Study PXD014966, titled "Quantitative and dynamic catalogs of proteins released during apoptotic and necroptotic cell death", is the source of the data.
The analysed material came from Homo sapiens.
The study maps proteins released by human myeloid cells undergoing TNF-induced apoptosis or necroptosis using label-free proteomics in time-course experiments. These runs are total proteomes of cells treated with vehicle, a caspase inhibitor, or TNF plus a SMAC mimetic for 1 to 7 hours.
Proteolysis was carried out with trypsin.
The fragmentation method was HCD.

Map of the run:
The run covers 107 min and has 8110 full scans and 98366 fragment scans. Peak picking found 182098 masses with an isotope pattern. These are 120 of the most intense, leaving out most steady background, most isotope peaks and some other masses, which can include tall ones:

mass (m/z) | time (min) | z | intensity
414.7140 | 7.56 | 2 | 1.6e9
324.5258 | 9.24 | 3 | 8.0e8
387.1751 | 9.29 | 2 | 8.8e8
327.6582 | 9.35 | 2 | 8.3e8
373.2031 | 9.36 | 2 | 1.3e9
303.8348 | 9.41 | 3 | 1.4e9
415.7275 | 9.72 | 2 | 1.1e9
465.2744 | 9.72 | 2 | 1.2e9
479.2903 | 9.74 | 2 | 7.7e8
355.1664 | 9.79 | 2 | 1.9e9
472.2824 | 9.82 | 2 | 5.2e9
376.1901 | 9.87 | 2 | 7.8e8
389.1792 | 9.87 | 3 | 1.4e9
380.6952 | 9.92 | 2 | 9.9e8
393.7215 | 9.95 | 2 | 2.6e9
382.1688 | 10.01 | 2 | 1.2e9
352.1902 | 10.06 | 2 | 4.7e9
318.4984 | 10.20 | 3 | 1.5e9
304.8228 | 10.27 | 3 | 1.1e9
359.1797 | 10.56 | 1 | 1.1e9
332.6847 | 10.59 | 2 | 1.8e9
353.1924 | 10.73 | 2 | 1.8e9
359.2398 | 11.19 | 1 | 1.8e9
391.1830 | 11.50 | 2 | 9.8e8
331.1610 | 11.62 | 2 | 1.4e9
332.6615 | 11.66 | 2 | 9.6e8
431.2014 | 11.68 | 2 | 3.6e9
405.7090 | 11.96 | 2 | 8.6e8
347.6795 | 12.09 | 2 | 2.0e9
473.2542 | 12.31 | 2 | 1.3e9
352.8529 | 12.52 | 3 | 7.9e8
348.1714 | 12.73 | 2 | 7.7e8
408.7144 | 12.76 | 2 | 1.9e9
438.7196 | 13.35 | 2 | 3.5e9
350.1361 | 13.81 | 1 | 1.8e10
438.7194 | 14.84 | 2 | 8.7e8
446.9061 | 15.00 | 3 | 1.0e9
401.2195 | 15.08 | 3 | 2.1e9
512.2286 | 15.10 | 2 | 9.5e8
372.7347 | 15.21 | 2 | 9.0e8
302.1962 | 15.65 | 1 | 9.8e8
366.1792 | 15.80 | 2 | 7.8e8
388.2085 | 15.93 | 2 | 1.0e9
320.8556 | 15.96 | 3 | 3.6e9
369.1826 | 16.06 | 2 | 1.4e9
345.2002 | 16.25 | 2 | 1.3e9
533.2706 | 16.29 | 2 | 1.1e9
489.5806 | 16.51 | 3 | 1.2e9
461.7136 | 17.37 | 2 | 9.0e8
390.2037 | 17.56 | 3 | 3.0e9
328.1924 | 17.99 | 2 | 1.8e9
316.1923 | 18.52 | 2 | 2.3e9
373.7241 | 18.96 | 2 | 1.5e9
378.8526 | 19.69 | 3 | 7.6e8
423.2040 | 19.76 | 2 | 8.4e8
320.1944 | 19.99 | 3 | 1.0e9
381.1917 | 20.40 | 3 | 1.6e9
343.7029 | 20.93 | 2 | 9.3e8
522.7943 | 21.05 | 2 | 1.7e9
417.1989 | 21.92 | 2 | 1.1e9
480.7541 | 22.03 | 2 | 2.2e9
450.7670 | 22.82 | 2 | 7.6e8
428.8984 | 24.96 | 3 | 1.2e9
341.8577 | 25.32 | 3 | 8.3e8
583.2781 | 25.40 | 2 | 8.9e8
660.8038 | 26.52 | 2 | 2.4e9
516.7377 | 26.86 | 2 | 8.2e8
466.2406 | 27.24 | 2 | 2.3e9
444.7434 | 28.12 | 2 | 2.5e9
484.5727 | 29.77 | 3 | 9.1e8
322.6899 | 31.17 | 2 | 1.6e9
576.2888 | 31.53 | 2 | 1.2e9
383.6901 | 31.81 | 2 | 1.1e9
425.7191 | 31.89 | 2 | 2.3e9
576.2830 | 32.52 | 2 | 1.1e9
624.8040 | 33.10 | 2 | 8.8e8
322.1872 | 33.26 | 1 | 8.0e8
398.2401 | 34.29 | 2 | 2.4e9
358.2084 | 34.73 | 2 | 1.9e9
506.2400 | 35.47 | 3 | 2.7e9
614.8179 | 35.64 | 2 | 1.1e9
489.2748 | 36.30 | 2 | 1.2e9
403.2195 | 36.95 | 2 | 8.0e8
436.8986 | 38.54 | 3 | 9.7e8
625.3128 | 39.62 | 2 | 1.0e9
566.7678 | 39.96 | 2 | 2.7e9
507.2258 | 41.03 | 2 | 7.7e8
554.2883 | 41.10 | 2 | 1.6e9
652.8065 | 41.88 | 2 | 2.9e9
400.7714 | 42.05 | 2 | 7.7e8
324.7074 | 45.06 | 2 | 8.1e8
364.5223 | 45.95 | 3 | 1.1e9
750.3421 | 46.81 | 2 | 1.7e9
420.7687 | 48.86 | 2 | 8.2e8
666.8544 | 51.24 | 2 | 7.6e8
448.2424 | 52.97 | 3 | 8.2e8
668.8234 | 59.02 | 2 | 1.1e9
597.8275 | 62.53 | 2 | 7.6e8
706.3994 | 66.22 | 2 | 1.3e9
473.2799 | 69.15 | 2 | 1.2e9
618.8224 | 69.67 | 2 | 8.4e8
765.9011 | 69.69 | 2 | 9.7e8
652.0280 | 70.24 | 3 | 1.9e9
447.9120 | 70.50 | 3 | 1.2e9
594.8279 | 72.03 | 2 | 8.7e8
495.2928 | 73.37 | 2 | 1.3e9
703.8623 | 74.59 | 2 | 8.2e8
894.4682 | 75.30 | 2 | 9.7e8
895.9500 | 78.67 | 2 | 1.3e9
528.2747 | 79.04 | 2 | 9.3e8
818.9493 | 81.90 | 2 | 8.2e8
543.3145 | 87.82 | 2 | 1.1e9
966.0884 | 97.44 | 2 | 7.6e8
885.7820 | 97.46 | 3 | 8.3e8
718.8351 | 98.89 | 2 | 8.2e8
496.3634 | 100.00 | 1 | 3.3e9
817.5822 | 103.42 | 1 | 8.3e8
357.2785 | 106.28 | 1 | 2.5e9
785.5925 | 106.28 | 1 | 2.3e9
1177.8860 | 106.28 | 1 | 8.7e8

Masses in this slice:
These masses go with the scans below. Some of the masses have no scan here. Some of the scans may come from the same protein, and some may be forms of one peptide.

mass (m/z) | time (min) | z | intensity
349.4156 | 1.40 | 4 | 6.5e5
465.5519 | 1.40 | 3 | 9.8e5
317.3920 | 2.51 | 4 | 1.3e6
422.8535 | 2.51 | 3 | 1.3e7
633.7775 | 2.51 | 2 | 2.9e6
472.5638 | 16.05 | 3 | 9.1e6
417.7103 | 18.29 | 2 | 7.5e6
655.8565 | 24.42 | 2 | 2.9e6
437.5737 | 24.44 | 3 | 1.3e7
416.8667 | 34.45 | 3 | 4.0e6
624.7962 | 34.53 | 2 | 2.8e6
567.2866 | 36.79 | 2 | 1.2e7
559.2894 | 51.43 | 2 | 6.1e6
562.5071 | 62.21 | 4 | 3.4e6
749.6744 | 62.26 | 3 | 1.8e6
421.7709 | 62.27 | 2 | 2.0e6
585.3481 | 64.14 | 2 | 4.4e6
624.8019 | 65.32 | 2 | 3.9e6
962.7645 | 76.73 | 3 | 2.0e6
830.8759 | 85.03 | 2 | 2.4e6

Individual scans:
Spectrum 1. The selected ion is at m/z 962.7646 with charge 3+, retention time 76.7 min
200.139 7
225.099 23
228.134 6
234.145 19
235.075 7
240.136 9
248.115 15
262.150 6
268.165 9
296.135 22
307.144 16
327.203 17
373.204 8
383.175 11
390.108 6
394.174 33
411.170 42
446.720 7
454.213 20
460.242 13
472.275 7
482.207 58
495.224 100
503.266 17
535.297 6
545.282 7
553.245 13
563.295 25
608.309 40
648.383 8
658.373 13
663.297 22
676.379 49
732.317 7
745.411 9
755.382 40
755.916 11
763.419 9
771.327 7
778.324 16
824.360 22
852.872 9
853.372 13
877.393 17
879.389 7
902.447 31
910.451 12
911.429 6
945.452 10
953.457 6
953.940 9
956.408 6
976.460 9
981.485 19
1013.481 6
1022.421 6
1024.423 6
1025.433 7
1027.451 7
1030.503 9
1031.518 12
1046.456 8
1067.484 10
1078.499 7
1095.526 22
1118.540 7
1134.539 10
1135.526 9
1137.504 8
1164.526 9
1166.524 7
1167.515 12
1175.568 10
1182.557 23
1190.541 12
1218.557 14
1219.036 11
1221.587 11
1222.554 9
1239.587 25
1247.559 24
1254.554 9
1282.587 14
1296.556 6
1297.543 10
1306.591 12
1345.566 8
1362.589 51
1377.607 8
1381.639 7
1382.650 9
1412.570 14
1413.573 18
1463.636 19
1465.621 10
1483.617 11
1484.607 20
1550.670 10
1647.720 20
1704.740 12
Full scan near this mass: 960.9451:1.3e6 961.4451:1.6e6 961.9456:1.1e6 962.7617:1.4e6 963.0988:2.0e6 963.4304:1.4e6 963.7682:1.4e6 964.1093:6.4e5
Possible peptides:
* HSAPGLLSM(+15.99)ANSGPSTN(+0.98)GC(+57.02)QFFITC(+57.02)SK, 0.99
Annotation:
b2: 225.099
y2: 234.145
int(SM(+15.99)): 235.075
y4^2: 248.115
int(PGL): 268.165
b3: 296.135
b8-H2O^2: 373.204
y3: 394.174
b9-H2O^2: 446.720
y4: 495.224
a6: 535.297
b6-H2O: 545.282
b6: 563.295
y5: 608.309
a7: 648.383
b7-H2O: 658.373
b7: 676.379
y12^2: 732.317
b8-H2O: 745.411
y6: 755.382
b8: 763.419
y14^2: 824.360
y15^2: 852.872
y15^2 13C: 853.372
y7: 902.447
b9: 910.451
b10: 981.485
y8-NH3: 1013.481
y8: 1030.503
b11-NH3: 1078.499
b11: 1095.526
b12: 1182.557
y9: 1190.541
y22^2: 1219.036
b13-H2O: 1221.587
b13-NH3: 1222.554
b13: 1239.587
y10: 1247.559
y11-NH3: 1345.566
y11: 1362.589
y12: 1463.636
y13: 1550.670
y14: 1647.720
y15: 1704.740

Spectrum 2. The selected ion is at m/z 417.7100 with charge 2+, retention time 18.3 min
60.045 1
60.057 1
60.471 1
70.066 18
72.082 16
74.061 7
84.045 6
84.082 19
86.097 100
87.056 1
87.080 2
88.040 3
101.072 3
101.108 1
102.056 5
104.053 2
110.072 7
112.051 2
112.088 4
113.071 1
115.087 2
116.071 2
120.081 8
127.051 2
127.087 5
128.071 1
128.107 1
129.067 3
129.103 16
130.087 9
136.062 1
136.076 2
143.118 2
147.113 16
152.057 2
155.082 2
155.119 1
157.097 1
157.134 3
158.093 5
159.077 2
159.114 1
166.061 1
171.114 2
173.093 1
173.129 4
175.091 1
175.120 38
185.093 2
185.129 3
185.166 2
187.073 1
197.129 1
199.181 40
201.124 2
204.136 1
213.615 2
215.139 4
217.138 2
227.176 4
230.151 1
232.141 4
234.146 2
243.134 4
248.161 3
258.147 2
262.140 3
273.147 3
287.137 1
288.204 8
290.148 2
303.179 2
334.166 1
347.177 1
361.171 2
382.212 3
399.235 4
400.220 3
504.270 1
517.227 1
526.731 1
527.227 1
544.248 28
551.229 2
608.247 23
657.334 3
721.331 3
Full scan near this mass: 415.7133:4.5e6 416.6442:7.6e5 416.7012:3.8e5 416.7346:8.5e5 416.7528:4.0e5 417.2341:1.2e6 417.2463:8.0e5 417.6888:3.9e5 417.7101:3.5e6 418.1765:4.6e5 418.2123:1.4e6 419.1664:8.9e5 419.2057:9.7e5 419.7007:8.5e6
Possible peptides:
* LIGNM(+15.99)DR, 0.95
Annotation:
immonium L/I: 86.097
immonium N: 87.056
immonium D: 88.040
immonium M: 104.053
immonium R-NH3: 112.088
int(IG-CO): 143.118
y1-NH3: 158.093
int(IG): 171.114
y1: 175.120
a2: 199.181
b2: 227.176
y2: 290.148
y6^2: 361.171
y5-CH4SO: 544.248
y4: 551.229
y5: 608.247
y6-CH4SO: 657.334
y6: 721.331

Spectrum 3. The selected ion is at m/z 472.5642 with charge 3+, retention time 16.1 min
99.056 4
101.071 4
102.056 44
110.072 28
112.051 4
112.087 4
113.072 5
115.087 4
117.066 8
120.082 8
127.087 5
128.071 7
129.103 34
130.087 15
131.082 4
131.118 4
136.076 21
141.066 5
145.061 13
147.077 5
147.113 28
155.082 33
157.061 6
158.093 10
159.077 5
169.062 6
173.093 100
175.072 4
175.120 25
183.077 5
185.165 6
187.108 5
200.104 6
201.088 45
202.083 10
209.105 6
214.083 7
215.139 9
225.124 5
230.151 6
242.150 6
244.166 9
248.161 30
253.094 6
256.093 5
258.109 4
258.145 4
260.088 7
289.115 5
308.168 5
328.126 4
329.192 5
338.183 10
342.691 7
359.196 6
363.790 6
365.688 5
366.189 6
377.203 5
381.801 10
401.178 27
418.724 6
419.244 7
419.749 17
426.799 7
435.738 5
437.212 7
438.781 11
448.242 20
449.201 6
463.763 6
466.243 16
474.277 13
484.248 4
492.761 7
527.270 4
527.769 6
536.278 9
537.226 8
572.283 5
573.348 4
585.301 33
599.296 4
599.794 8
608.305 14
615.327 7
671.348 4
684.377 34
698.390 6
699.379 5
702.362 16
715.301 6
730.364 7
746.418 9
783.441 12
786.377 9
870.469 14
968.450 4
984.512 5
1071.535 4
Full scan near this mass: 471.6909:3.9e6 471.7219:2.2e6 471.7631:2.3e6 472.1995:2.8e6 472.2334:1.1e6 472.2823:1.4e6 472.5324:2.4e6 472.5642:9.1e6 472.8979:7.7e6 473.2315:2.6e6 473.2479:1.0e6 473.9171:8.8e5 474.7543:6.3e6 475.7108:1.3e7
Possible peptides:
* AEGSSNSVVHAETK, 0.99
Annotation:
immonium E: 102.056
immonium H: 110.072
int(GS-CO): 117.066
y1-H2O: 129.103
y1-NH3: 130.087
int(GS): 145.061
int(SS-CO): 147.077
y1: 147.113
int(SS-H2O): 157.061
a2: 173.093
int(SS): 175.072
b2-H2O: 183.077
int(SV): 187.108
b2: 201.088
int(SN): 202.083
int(HA): 209.105
y2-H2O: 230.151
y2: 248.161
b3: 258.109
int(SSN): 289.115
y6^2: 342.691
y3-H2O: 359.196
y3: 377.203
y8^2: 435.738
int(VHAE): 437.212
y4: 448.242
y9-NH3^2: 484.248
y9^2: 492.761
y10-H2O^2: 527.270
y10-NH3^2: 527.769
y10^2: 536.278
y5: 585.301
y12-H2O^2: 599.296
y12-NH3^2: 599.794
y12^2: 608.305
y6: 684.377
b8-NH3: 715.301
y7: 783.441
y8: 870.469
b10: 968.450
y9: 984.512
y10: 1071.535

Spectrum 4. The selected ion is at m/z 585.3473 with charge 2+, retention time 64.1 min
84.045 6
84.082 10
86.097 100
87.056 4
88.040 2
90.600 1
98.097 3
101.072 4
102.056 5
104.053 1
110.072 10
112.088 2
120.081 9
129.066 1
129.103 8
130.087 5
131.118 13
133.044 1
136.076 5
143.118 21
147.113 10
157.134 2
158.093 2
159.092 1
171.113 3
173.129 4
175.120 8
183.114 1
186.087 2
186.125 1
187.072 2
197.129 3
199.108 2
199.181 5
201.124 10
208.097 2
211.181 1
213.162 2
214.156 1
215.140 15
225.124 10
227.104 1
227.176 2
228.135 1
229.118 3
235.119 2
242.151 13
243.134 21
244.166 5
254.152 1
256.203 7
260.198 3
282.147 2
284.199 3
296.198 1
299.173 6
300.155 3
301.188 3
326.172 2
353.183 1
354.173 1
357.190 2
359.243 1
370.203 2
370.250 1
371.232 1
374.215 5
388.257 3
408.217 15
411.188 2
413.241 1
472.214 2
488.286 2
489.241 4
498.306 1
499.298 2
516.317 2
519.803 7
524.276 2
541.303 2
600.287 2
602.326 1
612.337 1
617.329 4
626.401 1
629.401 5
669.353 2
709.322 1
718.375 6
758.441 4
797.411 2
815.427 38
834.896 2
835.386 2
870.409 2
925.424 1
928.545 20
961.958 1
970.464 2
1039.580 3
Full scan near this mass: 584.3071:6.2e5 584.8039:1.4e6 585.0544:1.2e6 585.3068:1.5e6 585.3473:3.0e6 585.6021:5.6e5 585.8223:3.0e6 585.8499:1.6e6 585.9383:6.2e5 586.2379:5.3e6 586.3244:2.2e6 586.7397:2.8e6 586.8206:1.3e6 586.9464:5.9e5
Possible peptides:
* IQGLELQQIK, 0.99
Annotation:
immonium E-H2O: 84.045
immonium K-NH3: 84.082
immonium L/I: 86.097
immonium Q: 101.072
immonium E: 102.056
y1-H2O: 129.103
y1-NH3: 130.087
y1: 147.113
a2: 214.156
b2-NH3: 225.124
b2: 242.151
y2: 260.198
b3-NH3: 282.147
b3: 299.173
int(GLE): 300.155
y3-NH3: 371.232
y3: 388.257
int(GLEL): 413.241
y4-H2O: 498.306
y4: 516.317
y9-H2O^2: 519.803
b5-NH3: 524.276
b5: 541.303
y5: 629.401
y6: 758.441
y8: 928.545
y9-NH3: 1039.580

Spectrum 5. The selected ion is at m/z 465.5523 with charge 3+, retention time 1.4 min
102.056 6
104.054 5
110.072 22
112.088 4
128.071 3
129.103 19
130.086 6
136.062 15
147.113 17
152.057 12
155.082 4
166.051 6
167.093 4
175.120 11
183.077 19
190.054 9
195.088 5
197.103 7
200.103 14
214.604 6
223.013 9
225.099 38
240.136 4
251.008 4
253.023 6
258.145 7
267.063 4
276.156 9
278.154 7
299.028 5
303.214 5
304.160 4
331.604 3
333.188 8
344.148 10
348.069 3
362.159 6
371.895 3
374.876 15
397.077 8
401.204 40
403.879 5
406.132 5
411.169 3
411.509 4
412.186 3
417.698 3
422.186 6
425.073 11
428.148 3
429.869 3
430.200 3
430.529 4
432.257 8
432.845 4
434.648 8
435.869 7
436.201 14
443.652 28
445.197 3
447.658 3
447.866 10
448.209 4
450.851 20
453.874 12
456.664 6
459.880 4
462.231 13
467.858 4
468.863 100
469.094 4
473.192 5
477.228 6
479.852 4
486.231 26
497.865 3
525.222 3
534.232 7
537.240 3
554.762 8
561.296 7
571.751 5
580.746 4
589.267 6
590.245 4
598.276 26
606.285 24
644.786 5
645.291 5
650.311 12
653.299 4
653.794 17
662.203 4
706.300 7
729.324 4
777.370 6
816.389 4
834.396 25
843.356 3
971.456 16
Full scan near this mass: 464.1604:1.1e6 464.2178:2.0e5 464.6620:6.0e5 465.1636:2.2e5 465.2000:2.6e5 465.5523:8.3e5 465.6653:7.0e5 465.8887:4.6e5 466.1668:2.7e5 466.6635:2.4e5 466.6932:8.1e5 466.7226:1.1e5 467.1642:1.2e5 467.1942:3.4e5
Possible peptides:
* AQSHHGSEEERK, 0.99
Annotation:
immonium E: 102.056
immonium H: 110.072
immonium R-NH3: 112.088
y1-H2O: 129.103
y1-NH3: 130.086
y1: 147.113
b2-NH3: 183.077
b2: 200.103
y2: 303.214
b7-H2O^2: 344.148
int(SHH): 362.159
y7^2: 417.698
y3: 432.257
precursor-NH3^3: 459.880
b9-H2O^2: 473.192
y8-H2O^2: 477.228
y8^2: 486.231
y9^2: 554.762
y4: 561.296
y10-H2O^2: 589.267
y10^2: 598.276
y11-H2O^2: 653.299
y11-NH3^2: 653.794
y6: 777.370
y7-H2O: 816.389
y7: 834.396
y8: 971.456

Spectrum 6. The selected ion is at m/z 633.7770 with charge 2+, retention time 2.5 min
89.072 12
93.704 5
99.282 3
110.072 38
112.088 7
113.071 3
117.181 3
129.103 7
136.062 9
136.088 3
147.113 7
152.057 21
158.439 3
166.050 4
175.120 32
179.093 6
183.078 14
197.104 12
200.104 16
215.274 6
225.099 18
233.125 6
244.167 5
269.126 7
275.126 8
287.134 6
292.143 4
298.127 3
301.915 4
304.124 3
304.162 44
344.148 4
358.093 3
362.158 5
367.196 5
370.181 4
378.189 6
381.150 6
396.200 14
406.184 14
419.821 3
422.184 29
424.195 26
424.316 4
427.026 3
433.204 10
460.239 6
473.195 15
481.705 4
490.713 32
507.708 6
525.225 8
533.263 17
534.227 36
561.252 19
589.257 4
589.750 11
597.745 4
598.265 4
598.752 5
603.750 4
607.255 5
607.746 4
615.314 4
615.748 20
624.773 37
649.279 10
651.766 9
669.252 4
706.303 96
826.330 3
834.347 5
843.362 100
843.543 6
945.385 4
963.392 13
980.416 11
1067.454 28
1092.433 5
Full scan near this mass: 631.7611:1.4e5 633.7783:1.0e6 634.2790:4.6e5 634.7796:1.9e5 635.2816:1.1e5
Compared with scan 5, this peptide measures about 128.10 Da lighter. Shared peaks include that scan's b2. Moved by the same mass: scan 5's y2 to 175.120 (y1 here), y3 to 304.162 (y2 here), y4 to 433.204 (y3 here), y6 to 649.279 (y5 here), y7 to 706.303 (y6 here).
Possible peptides:
* AQSHHGSEEER, 0.99
Annotation:
immonium H: 110.072
immonium R-NH3: 112.088
y1: 175.120
b2-NH3: 183.078
int(SH-CO): 197.104
b2: 200.104
int(SH): 225.099
b3-H2O: 269.126
int(HH): 275.126
b3: 287.134
y2: 304.162
b7-H2O^2: 344.148
int(SHH): 362.158
a4: 396.200
b4-H2O: 406.184
y7^2: 422.184
b4: 424.195
y3: 433.204
b9-H2O^2: 473.195
y8-H2O^2: 481.705
y8^2: 490.713
y9-H2O^2: 525.225
y9^2: 534.227
b5: 561.252
y10-H2O^2: 589.257
y10-NH3^2: 589.750
y10^2: 598.265
precursor-H2O^2: 624.773
y5: 649.279
y6: 706.303
y7-NH3: 826.330
b8: 834.347
y7: 843.362
b9-H2O: 945.385
b9: 963.392
y8: 980.416
y9: 1067.454
b10: 1092.433

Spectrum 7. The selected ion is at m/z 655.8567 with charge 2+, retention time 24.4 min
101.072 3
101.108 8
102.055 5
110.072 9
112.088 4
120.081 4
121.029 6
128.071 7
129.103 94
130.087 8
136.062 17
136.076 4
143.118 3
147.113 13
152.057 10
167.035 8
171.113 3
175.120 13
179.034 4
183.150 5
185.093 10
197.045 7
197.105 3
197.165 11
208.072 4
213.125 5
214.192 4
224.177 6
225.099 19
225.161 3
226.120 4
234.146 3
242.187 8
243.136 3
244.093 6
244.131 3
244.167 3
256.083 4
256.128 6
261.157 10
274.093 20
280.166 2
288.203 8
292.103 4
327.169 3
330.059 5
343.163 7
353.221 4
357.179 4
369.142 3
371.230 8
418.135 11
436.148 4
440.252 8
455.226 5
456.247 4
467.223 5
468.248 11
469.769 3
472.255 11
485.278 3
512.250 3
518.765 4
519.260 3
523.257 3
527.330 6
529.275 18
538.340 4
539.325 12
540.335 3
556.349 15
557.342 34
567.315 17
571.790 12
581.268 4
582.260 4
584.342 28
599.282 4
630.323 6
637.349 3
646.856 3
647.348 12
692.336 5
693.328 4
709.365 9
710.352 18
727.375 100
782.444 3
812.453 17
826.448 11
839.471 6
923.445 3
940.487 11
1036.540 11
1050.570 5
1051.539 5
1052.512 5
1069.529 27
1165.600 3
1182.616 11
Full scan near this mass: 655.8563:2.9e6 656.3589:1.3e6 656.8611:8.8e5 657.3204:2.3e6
Possible peptides:
* KIENVPTGPNNK, 0.99
Annotation:
a1: 101.108
immonium E: 102.055
y1-H2O: 129.103
y1-NH3: 130.087
y1: 147.113
a2: 214.192
b2-H2O: 224.177
b2-NH3: 225.161
b2: 242.187
int(IE): 243.136
int(EN): 244.093
y2-NH3: 244.131
int(PTG): 256.128
y2: 261.157
int(ENV): 343.163
b3-H2O: 353.221
int(IEN): 357.179
b3: 371.230
y4-NH3: 455.226
int(IENV): 456.247
b4-NH3: 468.248
y4: 472.255
b4: 485.278
y5-NH3: 512.250
y5: 529.275
a5: 556.349
b5-NH3: 567.315
int(PTGPNN): 581.268
b5: 584.342
y6: 630.323
precursor-H2O^2: 646.856
precursor-NH3^2: 647.348
y7-H2O: 709.365
y7-NH3: 710.352
y7: 727.375
b7: 782.444
y8: 826.448
b8: 839.471
y9: 940.487
b10: 1050.570
y10-NH3: 1052.512
y10: 1069.529
y11-NH3: 1165.600
y11: 1182.616

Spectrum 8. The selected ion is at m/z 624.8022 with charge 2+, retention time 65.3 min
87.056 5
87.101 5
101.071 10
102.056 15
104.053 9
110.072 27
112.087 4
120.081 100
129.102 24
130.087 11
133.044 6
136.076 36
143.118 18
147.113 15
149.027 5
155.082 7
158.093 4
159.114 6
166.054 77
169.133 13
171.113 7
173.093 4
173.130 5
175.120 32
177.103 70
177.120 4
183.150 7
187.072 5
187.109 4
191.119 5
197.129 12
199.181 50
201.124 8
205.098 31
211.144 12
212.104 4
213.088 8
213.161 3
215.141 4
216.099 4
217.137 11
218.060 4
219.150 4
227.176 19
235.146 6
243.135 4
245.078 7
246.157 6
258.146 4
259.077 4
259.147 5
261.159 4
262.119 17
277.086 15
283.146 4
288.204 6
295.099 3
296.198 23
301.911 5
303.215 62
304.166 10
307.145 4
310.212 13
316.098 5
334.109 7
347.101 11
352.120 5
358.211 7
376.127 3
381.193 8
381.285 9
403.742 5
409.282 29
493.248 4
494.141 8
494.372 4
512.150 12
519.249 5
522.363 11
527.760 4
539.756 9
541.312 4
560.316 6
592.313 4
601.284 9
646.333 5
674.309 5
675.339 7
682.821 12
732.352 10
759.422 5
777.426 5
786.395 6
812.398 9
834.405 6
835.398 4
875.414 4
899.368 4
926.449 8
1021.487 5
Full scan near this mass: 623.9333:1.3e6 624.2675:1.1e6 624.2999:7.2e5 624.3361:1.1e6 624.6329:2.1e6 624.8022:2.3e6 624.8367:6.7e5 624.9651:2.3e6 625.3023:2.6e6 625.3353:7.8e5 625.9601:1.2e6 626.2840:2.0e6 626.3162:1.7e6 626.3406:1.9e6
Possible peptides:
* LPVVISQC(+57.02)GEM(+15.99), 0.99
Annotation:
immonium Q: 101.071
immonium E: 102.056
immonium M: 104.053
immonium C(cam): 133.044
y1: 166.054
a2: 183.150
b2: 211.144
y2-H2O: 277.086
y2: 295.099
b3: 310.212
y3-H2O: 334.109
y3: 352.120
a4: 381.285
b4: 409.282
y4-H2O: 494.141
a5: 494.372
y4: 512.150
b5: 522.363

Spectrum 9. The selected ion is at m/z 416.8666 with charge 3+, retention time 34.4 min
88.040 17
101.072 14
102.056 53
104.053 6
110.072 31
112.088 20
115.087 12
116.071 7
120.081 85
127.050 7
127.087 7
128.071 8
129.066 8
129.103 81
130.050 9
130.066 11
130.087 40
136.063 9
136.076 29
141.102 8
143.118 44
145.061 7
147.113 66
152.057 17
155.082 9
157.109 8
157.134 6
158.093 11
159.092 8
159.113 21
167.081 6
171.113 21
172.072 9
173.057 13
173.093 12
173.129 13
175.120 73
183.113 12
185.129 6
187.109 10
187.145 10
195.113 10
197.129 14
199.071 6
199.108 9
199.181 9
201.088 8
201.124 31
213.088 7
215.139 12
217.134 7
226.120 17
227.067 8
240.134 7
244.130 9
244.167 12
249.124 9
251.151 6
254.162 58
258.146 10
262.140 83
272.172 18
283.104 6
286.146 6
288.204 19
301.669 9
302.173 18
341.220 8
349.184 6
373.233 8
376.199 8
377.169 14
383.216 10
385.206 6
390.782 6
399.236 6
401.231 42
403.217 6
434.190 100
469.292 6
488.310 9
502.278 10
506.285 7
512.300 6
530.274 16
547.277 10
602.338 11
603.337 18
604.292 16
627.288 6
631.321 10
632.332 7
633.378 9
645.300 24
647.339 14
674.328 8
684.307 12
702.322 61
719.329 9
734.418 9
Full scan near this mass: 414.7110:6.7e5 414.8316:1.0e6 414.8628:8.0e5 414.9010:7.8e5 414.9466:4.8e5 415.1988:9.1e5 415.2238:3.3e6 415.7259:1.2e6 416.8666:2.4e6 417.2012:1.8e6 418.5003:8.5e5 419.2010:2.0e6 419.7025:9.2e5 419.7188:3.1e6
Possible peptides:
* RPFEDGLGDDK, 0.99
Annotation:
immonium D: 88.040
immonium E: 102.056
immonium R-NH3: 112.088
immonium F: 120.081
y1-H2O: 129.103
y1-NH3: 130.087
y1: 147.113
y2-H2O: 244.130
b2: 254.162
y2: 262.140
a3: 373.233
y3: 377.169
b3-H2O: 383.216
b3: 401.231
y4: 434.190
a4: 502.278
b4: 530.274
y5: 547.277
y6: 604.292
b5-H2O: 627.288
b5: 645.300
a6: 674.328
b6-H2O: 684.307
b6: 702.322
y7: 719.329

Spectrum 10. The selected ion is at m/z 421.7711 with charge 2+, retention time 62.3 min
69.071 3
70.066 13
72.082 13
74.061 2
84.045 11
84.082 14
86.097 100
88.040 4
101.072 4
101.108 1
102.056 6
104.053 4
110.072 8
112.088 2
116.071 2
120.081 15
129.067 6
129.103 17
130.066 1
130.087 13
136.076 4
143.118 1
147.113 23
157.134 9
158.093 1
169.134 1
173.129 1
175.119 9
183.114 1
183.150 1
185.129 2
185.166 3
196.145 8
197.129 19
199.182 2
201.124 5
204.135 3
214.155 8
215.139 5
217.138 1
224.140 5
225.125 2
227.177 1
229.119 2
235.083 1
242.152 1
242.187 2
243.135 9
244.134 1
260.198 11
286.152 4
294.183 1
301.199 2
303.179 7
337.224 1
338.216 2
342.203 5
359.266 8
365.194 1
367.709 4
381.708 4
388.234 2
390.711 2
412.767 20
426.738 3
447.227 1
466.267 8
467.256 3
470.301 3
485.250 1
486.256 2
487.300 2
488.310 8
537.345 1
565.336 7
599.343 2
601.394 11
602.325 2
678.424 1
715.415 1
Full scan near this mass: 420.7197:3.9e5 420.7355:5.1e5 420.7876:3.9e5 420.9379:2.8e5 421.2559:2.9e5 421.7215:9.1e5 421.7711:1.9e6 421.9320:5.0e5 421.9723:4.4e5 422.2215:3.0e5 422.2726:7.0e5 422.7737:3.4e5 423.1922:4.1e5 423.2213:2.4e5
Possible peptides:
* QILEVLK, 0.95
Annotation:
immonium V: 72.082
immonium E-H2O: 84.045
immonium K-NH3: 84.082
immonium L/I: 86.097
a1: 101.072
immonium K: 101.108
immonium E: 102.056
y1-H2O: 129.103
y1-NH3: 130.087
y1: 147.113
int(IL-CO): 199.182
int(EV-CO): 201.124
a2: 214.155
int(LE-CO): 215.139
b2-H2O: 224.140
b2-NH3: 225.125
int(IL): 227.177
int(EV): 229.119
b2: 242.152
y2-H2O: 242.187
int(LE): 243.135
y2: 260.198
y5^2: 301.199
b3-H2O: 337.224
int(LEV): 342.203
y3: 359.266
precursor-H2O^2: 412.767
b4-H2O: 466.267
b4-NH3: 467.256
y4-H2O: 470.301
y4: 488.310
b5-H2O: 565.336
y5: 601.394
b6-H2O: 678.424

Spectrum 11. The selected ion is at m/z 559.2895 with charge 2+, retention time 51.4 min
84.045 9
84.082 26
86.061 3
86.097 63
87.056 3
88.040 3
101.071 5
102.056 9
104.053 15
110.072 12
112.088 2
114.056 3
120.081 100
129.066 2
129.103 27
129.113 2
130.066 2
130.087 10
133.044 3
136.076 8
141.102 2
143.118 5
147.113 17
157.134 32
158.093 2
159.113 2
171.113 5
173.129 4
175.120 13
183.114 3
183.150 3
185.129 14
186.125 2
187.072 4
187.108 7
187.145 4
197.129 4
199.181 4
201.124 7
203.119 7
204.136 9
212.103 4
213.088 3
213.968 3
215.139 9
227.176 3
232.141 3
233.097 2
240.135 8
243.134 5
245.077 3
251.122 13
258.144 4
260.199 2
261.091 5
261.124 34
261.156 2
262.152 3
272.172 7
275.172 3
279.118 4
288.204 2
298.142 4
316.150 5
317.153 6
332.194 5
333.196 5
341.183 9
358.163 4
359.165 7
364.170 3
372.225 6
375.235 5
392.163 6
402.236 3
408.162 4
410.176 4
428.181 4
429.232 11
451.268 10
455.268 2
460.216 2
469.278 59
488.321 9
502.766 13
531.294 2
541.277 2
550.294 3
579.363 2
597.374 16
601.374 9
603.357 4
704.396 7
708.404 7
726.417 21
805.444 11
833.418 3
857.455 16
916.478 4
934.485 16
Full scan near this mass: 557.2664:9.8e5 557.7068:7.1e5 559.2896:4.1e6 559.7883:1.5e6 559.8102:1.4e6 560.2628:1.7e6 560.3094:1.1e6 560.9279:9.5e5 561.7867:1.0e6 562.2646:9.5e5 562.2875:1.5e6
Possible peptides:
* (+42.01)-AFMEKPPAGK, 0.99
Annotation:
immonium E-H2O: 84.045
immonium K-NH3: 84.082
a1: 86.061
int(AG-CO): 101.071
immonium E: 102.056
immonium M: 104.053
b1: 114.056
immonium F: 120.081
int(AG): 129.066
y1-H2O: 129.103
y1-NH3: 130.087
y1: 147.113
y2-H2O: 186.125
y2-NH3: 187.108
y2: 204.136
int(ME-CO): 233.097
int(FM-CO): 251.122
y3-NH3: 258.144
int(ME): 261.091
b2: 261.124
y3: 275.172
int(FM): 279.118
b5-H2O^2: 316.150
a3: 364.170
y4: 372.225
b3: 392.163
int(FME): 408.162
y8^2: 429.232
y5: 469.278
y9^2: 502.766
y6: 597.374
y7-H2O: 708.404
y7: 726.417
y8: 857.455
Likely also present: AIETTDIISR/2 at m/z 559.81, with y1 175.120, b2 185.129, y2 262.152, y3 375.235, y4 488.321, y6 704.396, y7 805.444, y8 934.485

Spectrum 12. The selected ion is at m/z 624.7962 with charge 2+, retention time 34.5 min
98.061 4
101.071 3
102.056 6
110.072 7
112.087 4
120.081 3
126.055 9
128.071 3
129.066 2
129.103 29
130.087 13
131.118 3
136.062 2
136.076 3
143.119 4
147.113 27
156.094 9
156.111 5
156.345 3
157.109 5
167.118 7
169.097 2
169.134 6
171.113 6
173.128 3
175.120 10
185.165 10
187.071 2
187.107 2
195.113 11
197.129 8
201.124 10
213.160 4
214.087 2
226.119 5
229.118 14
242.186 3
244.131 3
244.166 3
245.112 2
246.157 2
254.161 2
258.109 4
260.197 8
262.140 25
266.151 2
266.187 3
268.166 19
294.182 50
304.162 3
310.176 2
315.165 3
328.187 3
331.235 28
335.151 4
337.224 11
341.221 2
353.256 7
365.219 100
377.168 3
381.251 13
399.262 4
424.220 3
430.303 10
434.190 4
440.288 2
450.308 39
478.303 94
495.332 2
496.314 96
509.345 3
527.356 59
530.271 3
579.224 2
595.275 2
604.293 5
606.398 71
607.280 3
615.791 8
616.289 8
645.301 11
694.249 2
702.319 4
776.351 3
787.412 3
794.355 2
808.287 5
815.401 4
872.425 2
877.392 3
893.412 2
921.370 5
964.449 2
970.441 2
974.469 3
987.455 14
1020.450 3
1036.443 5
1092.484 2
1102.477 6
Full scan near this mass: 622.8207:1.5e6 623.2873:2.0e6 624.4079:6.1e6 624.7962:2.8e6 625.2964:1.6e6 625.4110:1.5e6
Same neutral mass as scan 9, in a different charge state and at about the same time. Recurring here: that scan's b4, b5, b6, y1, y2, y3, y4 and y6.
Possible peptides:
* RPFEDGLGDDK, 0.90
Annotation:
immonium E: 102.056
immonium R-NH3: 112.087
immonium F: 120.081
y1-H2O: 129.103
y1-NH3: 130.087
y1: 147.113
y2-H2O: 244.131
y2-NH3: 245.112
b2: 254.161
y2: 262.140
y3: 377.168
y4: 434.190
b4: 530.271
y6: 604.293
precursor-H2O^2: 615.791
precursor-NH3^2: 616.289
b5: 645.301
b6: 702.319
a7: 787.412
b7: 815.401
b8: 872.425
b9: 987.455
y10: 1092.484
b10: 1102.477

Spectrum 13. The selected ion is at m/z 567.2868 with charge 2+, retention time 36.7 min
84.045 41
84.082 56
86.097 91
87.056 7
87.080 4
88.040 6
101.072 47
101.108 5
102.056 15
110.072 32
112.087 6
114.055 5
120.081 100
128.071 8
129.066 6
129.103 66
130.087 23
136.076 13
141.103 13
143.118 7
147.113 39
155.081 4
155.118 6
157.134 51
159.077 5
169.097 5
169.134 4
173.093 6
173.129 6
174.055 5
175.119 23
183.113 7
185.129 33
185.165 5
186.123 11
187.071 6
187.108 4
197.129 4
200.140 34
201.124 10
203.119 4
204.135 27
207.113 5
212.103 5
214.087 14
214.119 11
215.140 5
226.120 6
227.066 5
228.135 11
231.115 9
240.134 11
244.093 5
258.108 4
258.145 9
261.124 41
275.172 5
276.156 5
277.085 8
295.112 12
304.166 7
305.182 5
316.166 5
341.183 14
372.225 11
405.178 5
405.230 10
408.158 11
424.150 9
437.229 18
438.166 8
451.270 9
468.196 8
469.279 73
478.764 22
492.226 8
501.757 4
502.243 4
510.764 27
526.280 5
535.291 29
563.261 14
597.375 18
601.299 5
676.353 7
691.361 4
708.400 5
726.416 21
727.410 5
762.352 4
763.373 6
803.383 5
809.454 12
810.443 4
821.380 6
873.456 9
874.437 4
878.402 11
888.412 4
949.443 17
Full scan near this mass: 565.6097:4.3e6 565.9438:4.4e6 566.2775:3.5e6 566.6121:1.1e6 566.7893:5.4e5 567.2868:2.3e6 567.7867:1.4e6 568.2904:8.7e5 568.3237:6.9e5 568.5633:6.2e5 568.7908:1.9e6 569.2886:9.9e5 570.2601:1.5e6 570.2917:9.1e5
Against scan 11, the neutral mass is about 15.99 Da heavier. The peaks in common include that scan's b2, y1, y2, y3, y4, y5, y6 and y7. Moved by the same mass, divided by the ion's charge: that scan's b3 to 408.158, y8 to 873.456, y8^2 to 437.229, y9^2 to 510.764.
Possible peptides:
* (+42.01)-AFM(+15.99)EKPPAGK, 0.99
Annotation:
immonium E-H2O: 84.045
immonium K-NH3: 84.082
immonium K: 101.108
immonium E: 102.056
b1: 114.055
immonium F: 120.081
y1-H2O: 129.103
y1-NH3: 130.087
y1: 147.113
y2-H2O: 186.123
y2-NH3: 187.108
y2: 204.135
int(PAG): 226.120
y3-NH3: 258.145
b2: 261.124
y3: 275.172
y4: 372.225
int(M(+15.99)EK): 405.178
y8-CH4SO^2: 405.230
b3: 408.158
y8^2: 437.229
y5: 469.279
y9-CH4SO^2: 478.764
y9-H2O^2: 501.757
y9^2: 510.764
precursor-CH4SO^2: 535.291
y6: 597.375
b5-CH4SO: 601.299
y7-H2O: 708.400
y7: 726.416
b6: 762.352
y8-CH4SO: 809.454
y8: 873.456

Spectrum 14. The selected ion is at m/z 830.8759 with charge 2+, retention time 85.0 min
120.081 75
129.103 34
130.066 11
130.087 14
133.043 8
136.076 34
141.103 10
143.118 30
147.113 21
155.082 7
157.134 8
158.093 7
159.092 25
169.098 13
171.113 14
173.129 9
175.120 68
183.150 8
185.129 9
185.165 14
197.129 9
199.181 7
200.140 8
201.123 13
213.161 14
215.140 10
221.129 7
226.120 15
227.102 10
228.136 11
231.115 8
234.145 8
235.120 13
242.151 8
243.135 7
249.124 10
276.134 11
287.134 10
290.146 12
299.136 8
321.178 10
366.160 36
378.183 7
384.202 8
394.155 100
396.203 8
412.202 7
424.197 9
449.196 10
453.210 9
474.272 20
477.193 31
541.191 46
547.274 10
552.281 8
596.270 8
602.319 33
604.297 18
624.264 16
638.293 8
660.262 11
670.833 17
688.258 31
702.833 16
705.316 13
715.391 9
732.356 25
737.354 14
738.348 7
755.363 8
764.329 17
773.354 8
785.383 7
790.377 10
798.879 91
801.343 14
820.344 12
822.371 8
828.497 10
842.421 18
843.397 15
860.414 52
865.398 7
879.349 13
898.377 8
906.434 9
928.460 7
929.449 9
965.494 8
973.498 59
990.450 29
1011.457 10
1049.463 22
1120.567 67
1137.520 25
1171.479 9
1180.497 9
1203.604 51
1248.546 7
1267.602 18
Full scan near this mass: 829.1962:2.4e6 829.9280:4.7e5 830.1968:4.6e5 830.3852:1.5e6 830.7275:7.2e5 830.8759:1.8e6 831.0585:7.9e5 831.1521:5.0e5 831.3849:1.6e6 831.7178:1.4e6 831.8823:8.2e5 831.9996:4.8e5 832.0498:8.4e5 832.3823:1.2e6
Possible peptides:
* C(+39.99)LHM(+15.99)FLQEEAIDR, 0.75
Annotation:
immonium F: 120.081
y1-NH3: 158.093
y1: 175.120
y2: 290.146
a3: 366.160
b3: 394.155
y4: 474.272
b4-CH4SO: 477.193
b4: 541.191
b5-CH4SO: 624.264
a5: 660.262
y11-CH4SO^2: 670.833
b5: 688.258
y11^2: 702.833
y6: 732.356
a6: 773.354
precursor-CH4SO^2: 798.879
b6: 801.343
precursor-NH3^2: 822.371
y7: 860.414
b7-CH4SO: 865.398
y8: 973.498
y9: 1120.567
y10-CH4SO: 1203.604
y10: 1267.602

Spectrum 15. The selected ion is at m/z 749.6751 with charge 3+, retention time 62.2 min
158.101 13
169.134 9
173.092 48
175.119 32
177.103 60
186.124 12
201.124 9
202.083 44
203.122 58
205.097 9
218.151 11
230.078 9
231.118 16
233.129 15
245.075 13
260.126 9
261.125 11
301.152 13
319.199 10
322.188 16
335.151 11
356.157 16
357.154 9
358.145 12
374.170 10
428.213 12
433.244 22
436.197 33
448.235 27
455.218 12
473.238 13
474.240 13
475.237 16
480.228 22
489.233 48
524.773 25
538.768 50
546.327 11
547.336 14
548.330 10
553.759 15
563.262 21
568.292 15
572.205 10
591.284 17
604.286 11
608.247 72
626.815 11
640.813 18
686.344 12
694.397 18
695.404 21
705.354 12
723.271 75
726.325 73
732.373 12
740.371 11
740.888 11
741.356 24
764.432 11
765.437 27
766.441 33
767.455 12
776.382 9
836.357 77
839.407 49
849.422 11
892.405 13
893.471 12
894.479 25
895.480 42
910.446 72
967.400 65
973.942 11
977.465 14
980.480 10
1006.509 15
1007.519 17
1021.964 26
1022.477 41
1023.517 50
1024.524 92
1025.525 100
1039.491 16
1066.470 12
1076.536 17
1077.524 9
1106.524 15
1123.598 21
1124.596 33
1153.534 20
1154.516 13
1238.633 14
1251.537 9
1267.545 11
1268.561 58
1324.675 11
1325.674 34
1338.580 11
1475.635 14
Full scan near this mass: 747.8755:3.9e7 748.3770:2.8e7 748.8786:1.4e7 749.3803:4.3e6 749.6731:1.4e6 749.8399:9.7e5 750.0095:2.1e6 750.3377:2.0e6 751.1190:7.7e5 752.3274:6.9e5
Possible peptides:
* GFPYGHLHASNVMLDGDTC(+57.02)R, 0.99
Annotation:
y1: 175.119
a2: 177.103
b2: 205.097
int(SNV): 301.152
int(LHA): 322.188
y2: 335.151
y3: 436.197
b8^2: 455.218
int(PYGHL): 568.292
b11^2: 591.284
y5: 608.247
b12^2: 640.813
y6: 723.271
y7: 836.357
y8: 967.400
b9: 980.480
y18^2: 1021.964
y9: 1066.470
y11: 1267.545
y12: 1338.580
y13: 1475.635

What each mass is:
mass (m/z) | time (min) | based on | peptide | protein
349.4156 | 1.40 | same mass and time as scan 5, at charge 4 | AQSHHGSEEERK | PXK
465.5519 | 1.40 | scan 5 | AQSHHGSEEERK | PXK
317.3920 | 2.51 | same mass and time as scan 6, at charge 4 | AQSHHGSEEER | PXK
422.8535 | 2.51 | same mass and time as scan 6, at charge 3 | AQSHHGSEEER | PXK
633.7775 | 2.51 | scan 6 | AQSHHGSEEER | PXK
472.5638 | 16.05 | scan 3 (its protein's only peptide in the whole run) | AEGSSNSVVHAETK | CDK12 (rests on one peptide)
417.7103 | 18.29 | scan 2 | LIGNM(+15.99)DR | PXK (or a close relative)
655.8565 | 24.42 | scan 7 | KIENVPTGPNNK | PPIH
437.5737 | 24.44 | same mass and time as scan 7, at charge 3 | KIENVPTGPNNK | PPIH
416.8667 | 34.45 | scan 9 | RPFEDGLGDDK | STRBP
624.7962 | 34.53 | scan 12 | RPFEDGLGDDK | STRBP
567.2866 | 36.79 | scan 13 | (+42.01)-AFM(+15.99)EKPPAGK | PXK
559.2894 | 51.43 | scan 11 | (+42.01)-AFMEKPPAGK | PXK
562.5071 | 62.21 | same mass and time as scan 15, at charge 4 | GFPYGHLHASNVMLDGDTC(+57.02)R | PXK
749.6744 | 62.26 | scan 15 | GFPYGHLHASNVMLDGDTC(+57.02)R | PXK
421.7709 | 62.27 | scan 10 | QILEVLK | PXK (or a close relative)
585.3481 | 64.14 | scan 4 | IQGLELQQIK | PXK
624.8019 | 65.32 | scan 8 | LPVVISQC(+57.02)GEM(+15.99) | PPIH
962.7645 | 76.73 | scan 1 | HSAPGLLSM(+15.99)ANSGPSTN(+0.98)GC(+57.02)QFFITC(+57.02)SK | PPIH
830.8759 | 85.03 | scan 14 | C(+39.99)LHM(+15.99)FLQEEAIDR (uncertain) | SNX12, if the peptide is right

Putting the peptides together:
- Scans 1, 7 and 8: 3 peptides of Peptidyl-prolyl cis-trans isomerase H (PPIH, O43447). These scans cover residues 104-130, 153-164 and 167-177 of its 177 residues.
- Scans 2, 4, 5, 6, 10, 11, 13 and 15: 7 peptides of PX domain-containing protein kinase-like protein (PXK, Q7Z7A4). These scans cover residues 2-11, 80-86, 257-266, 271-277, 283-302 and 446-457 of its 578 residues. 2 of the peptides could also come from a close relative.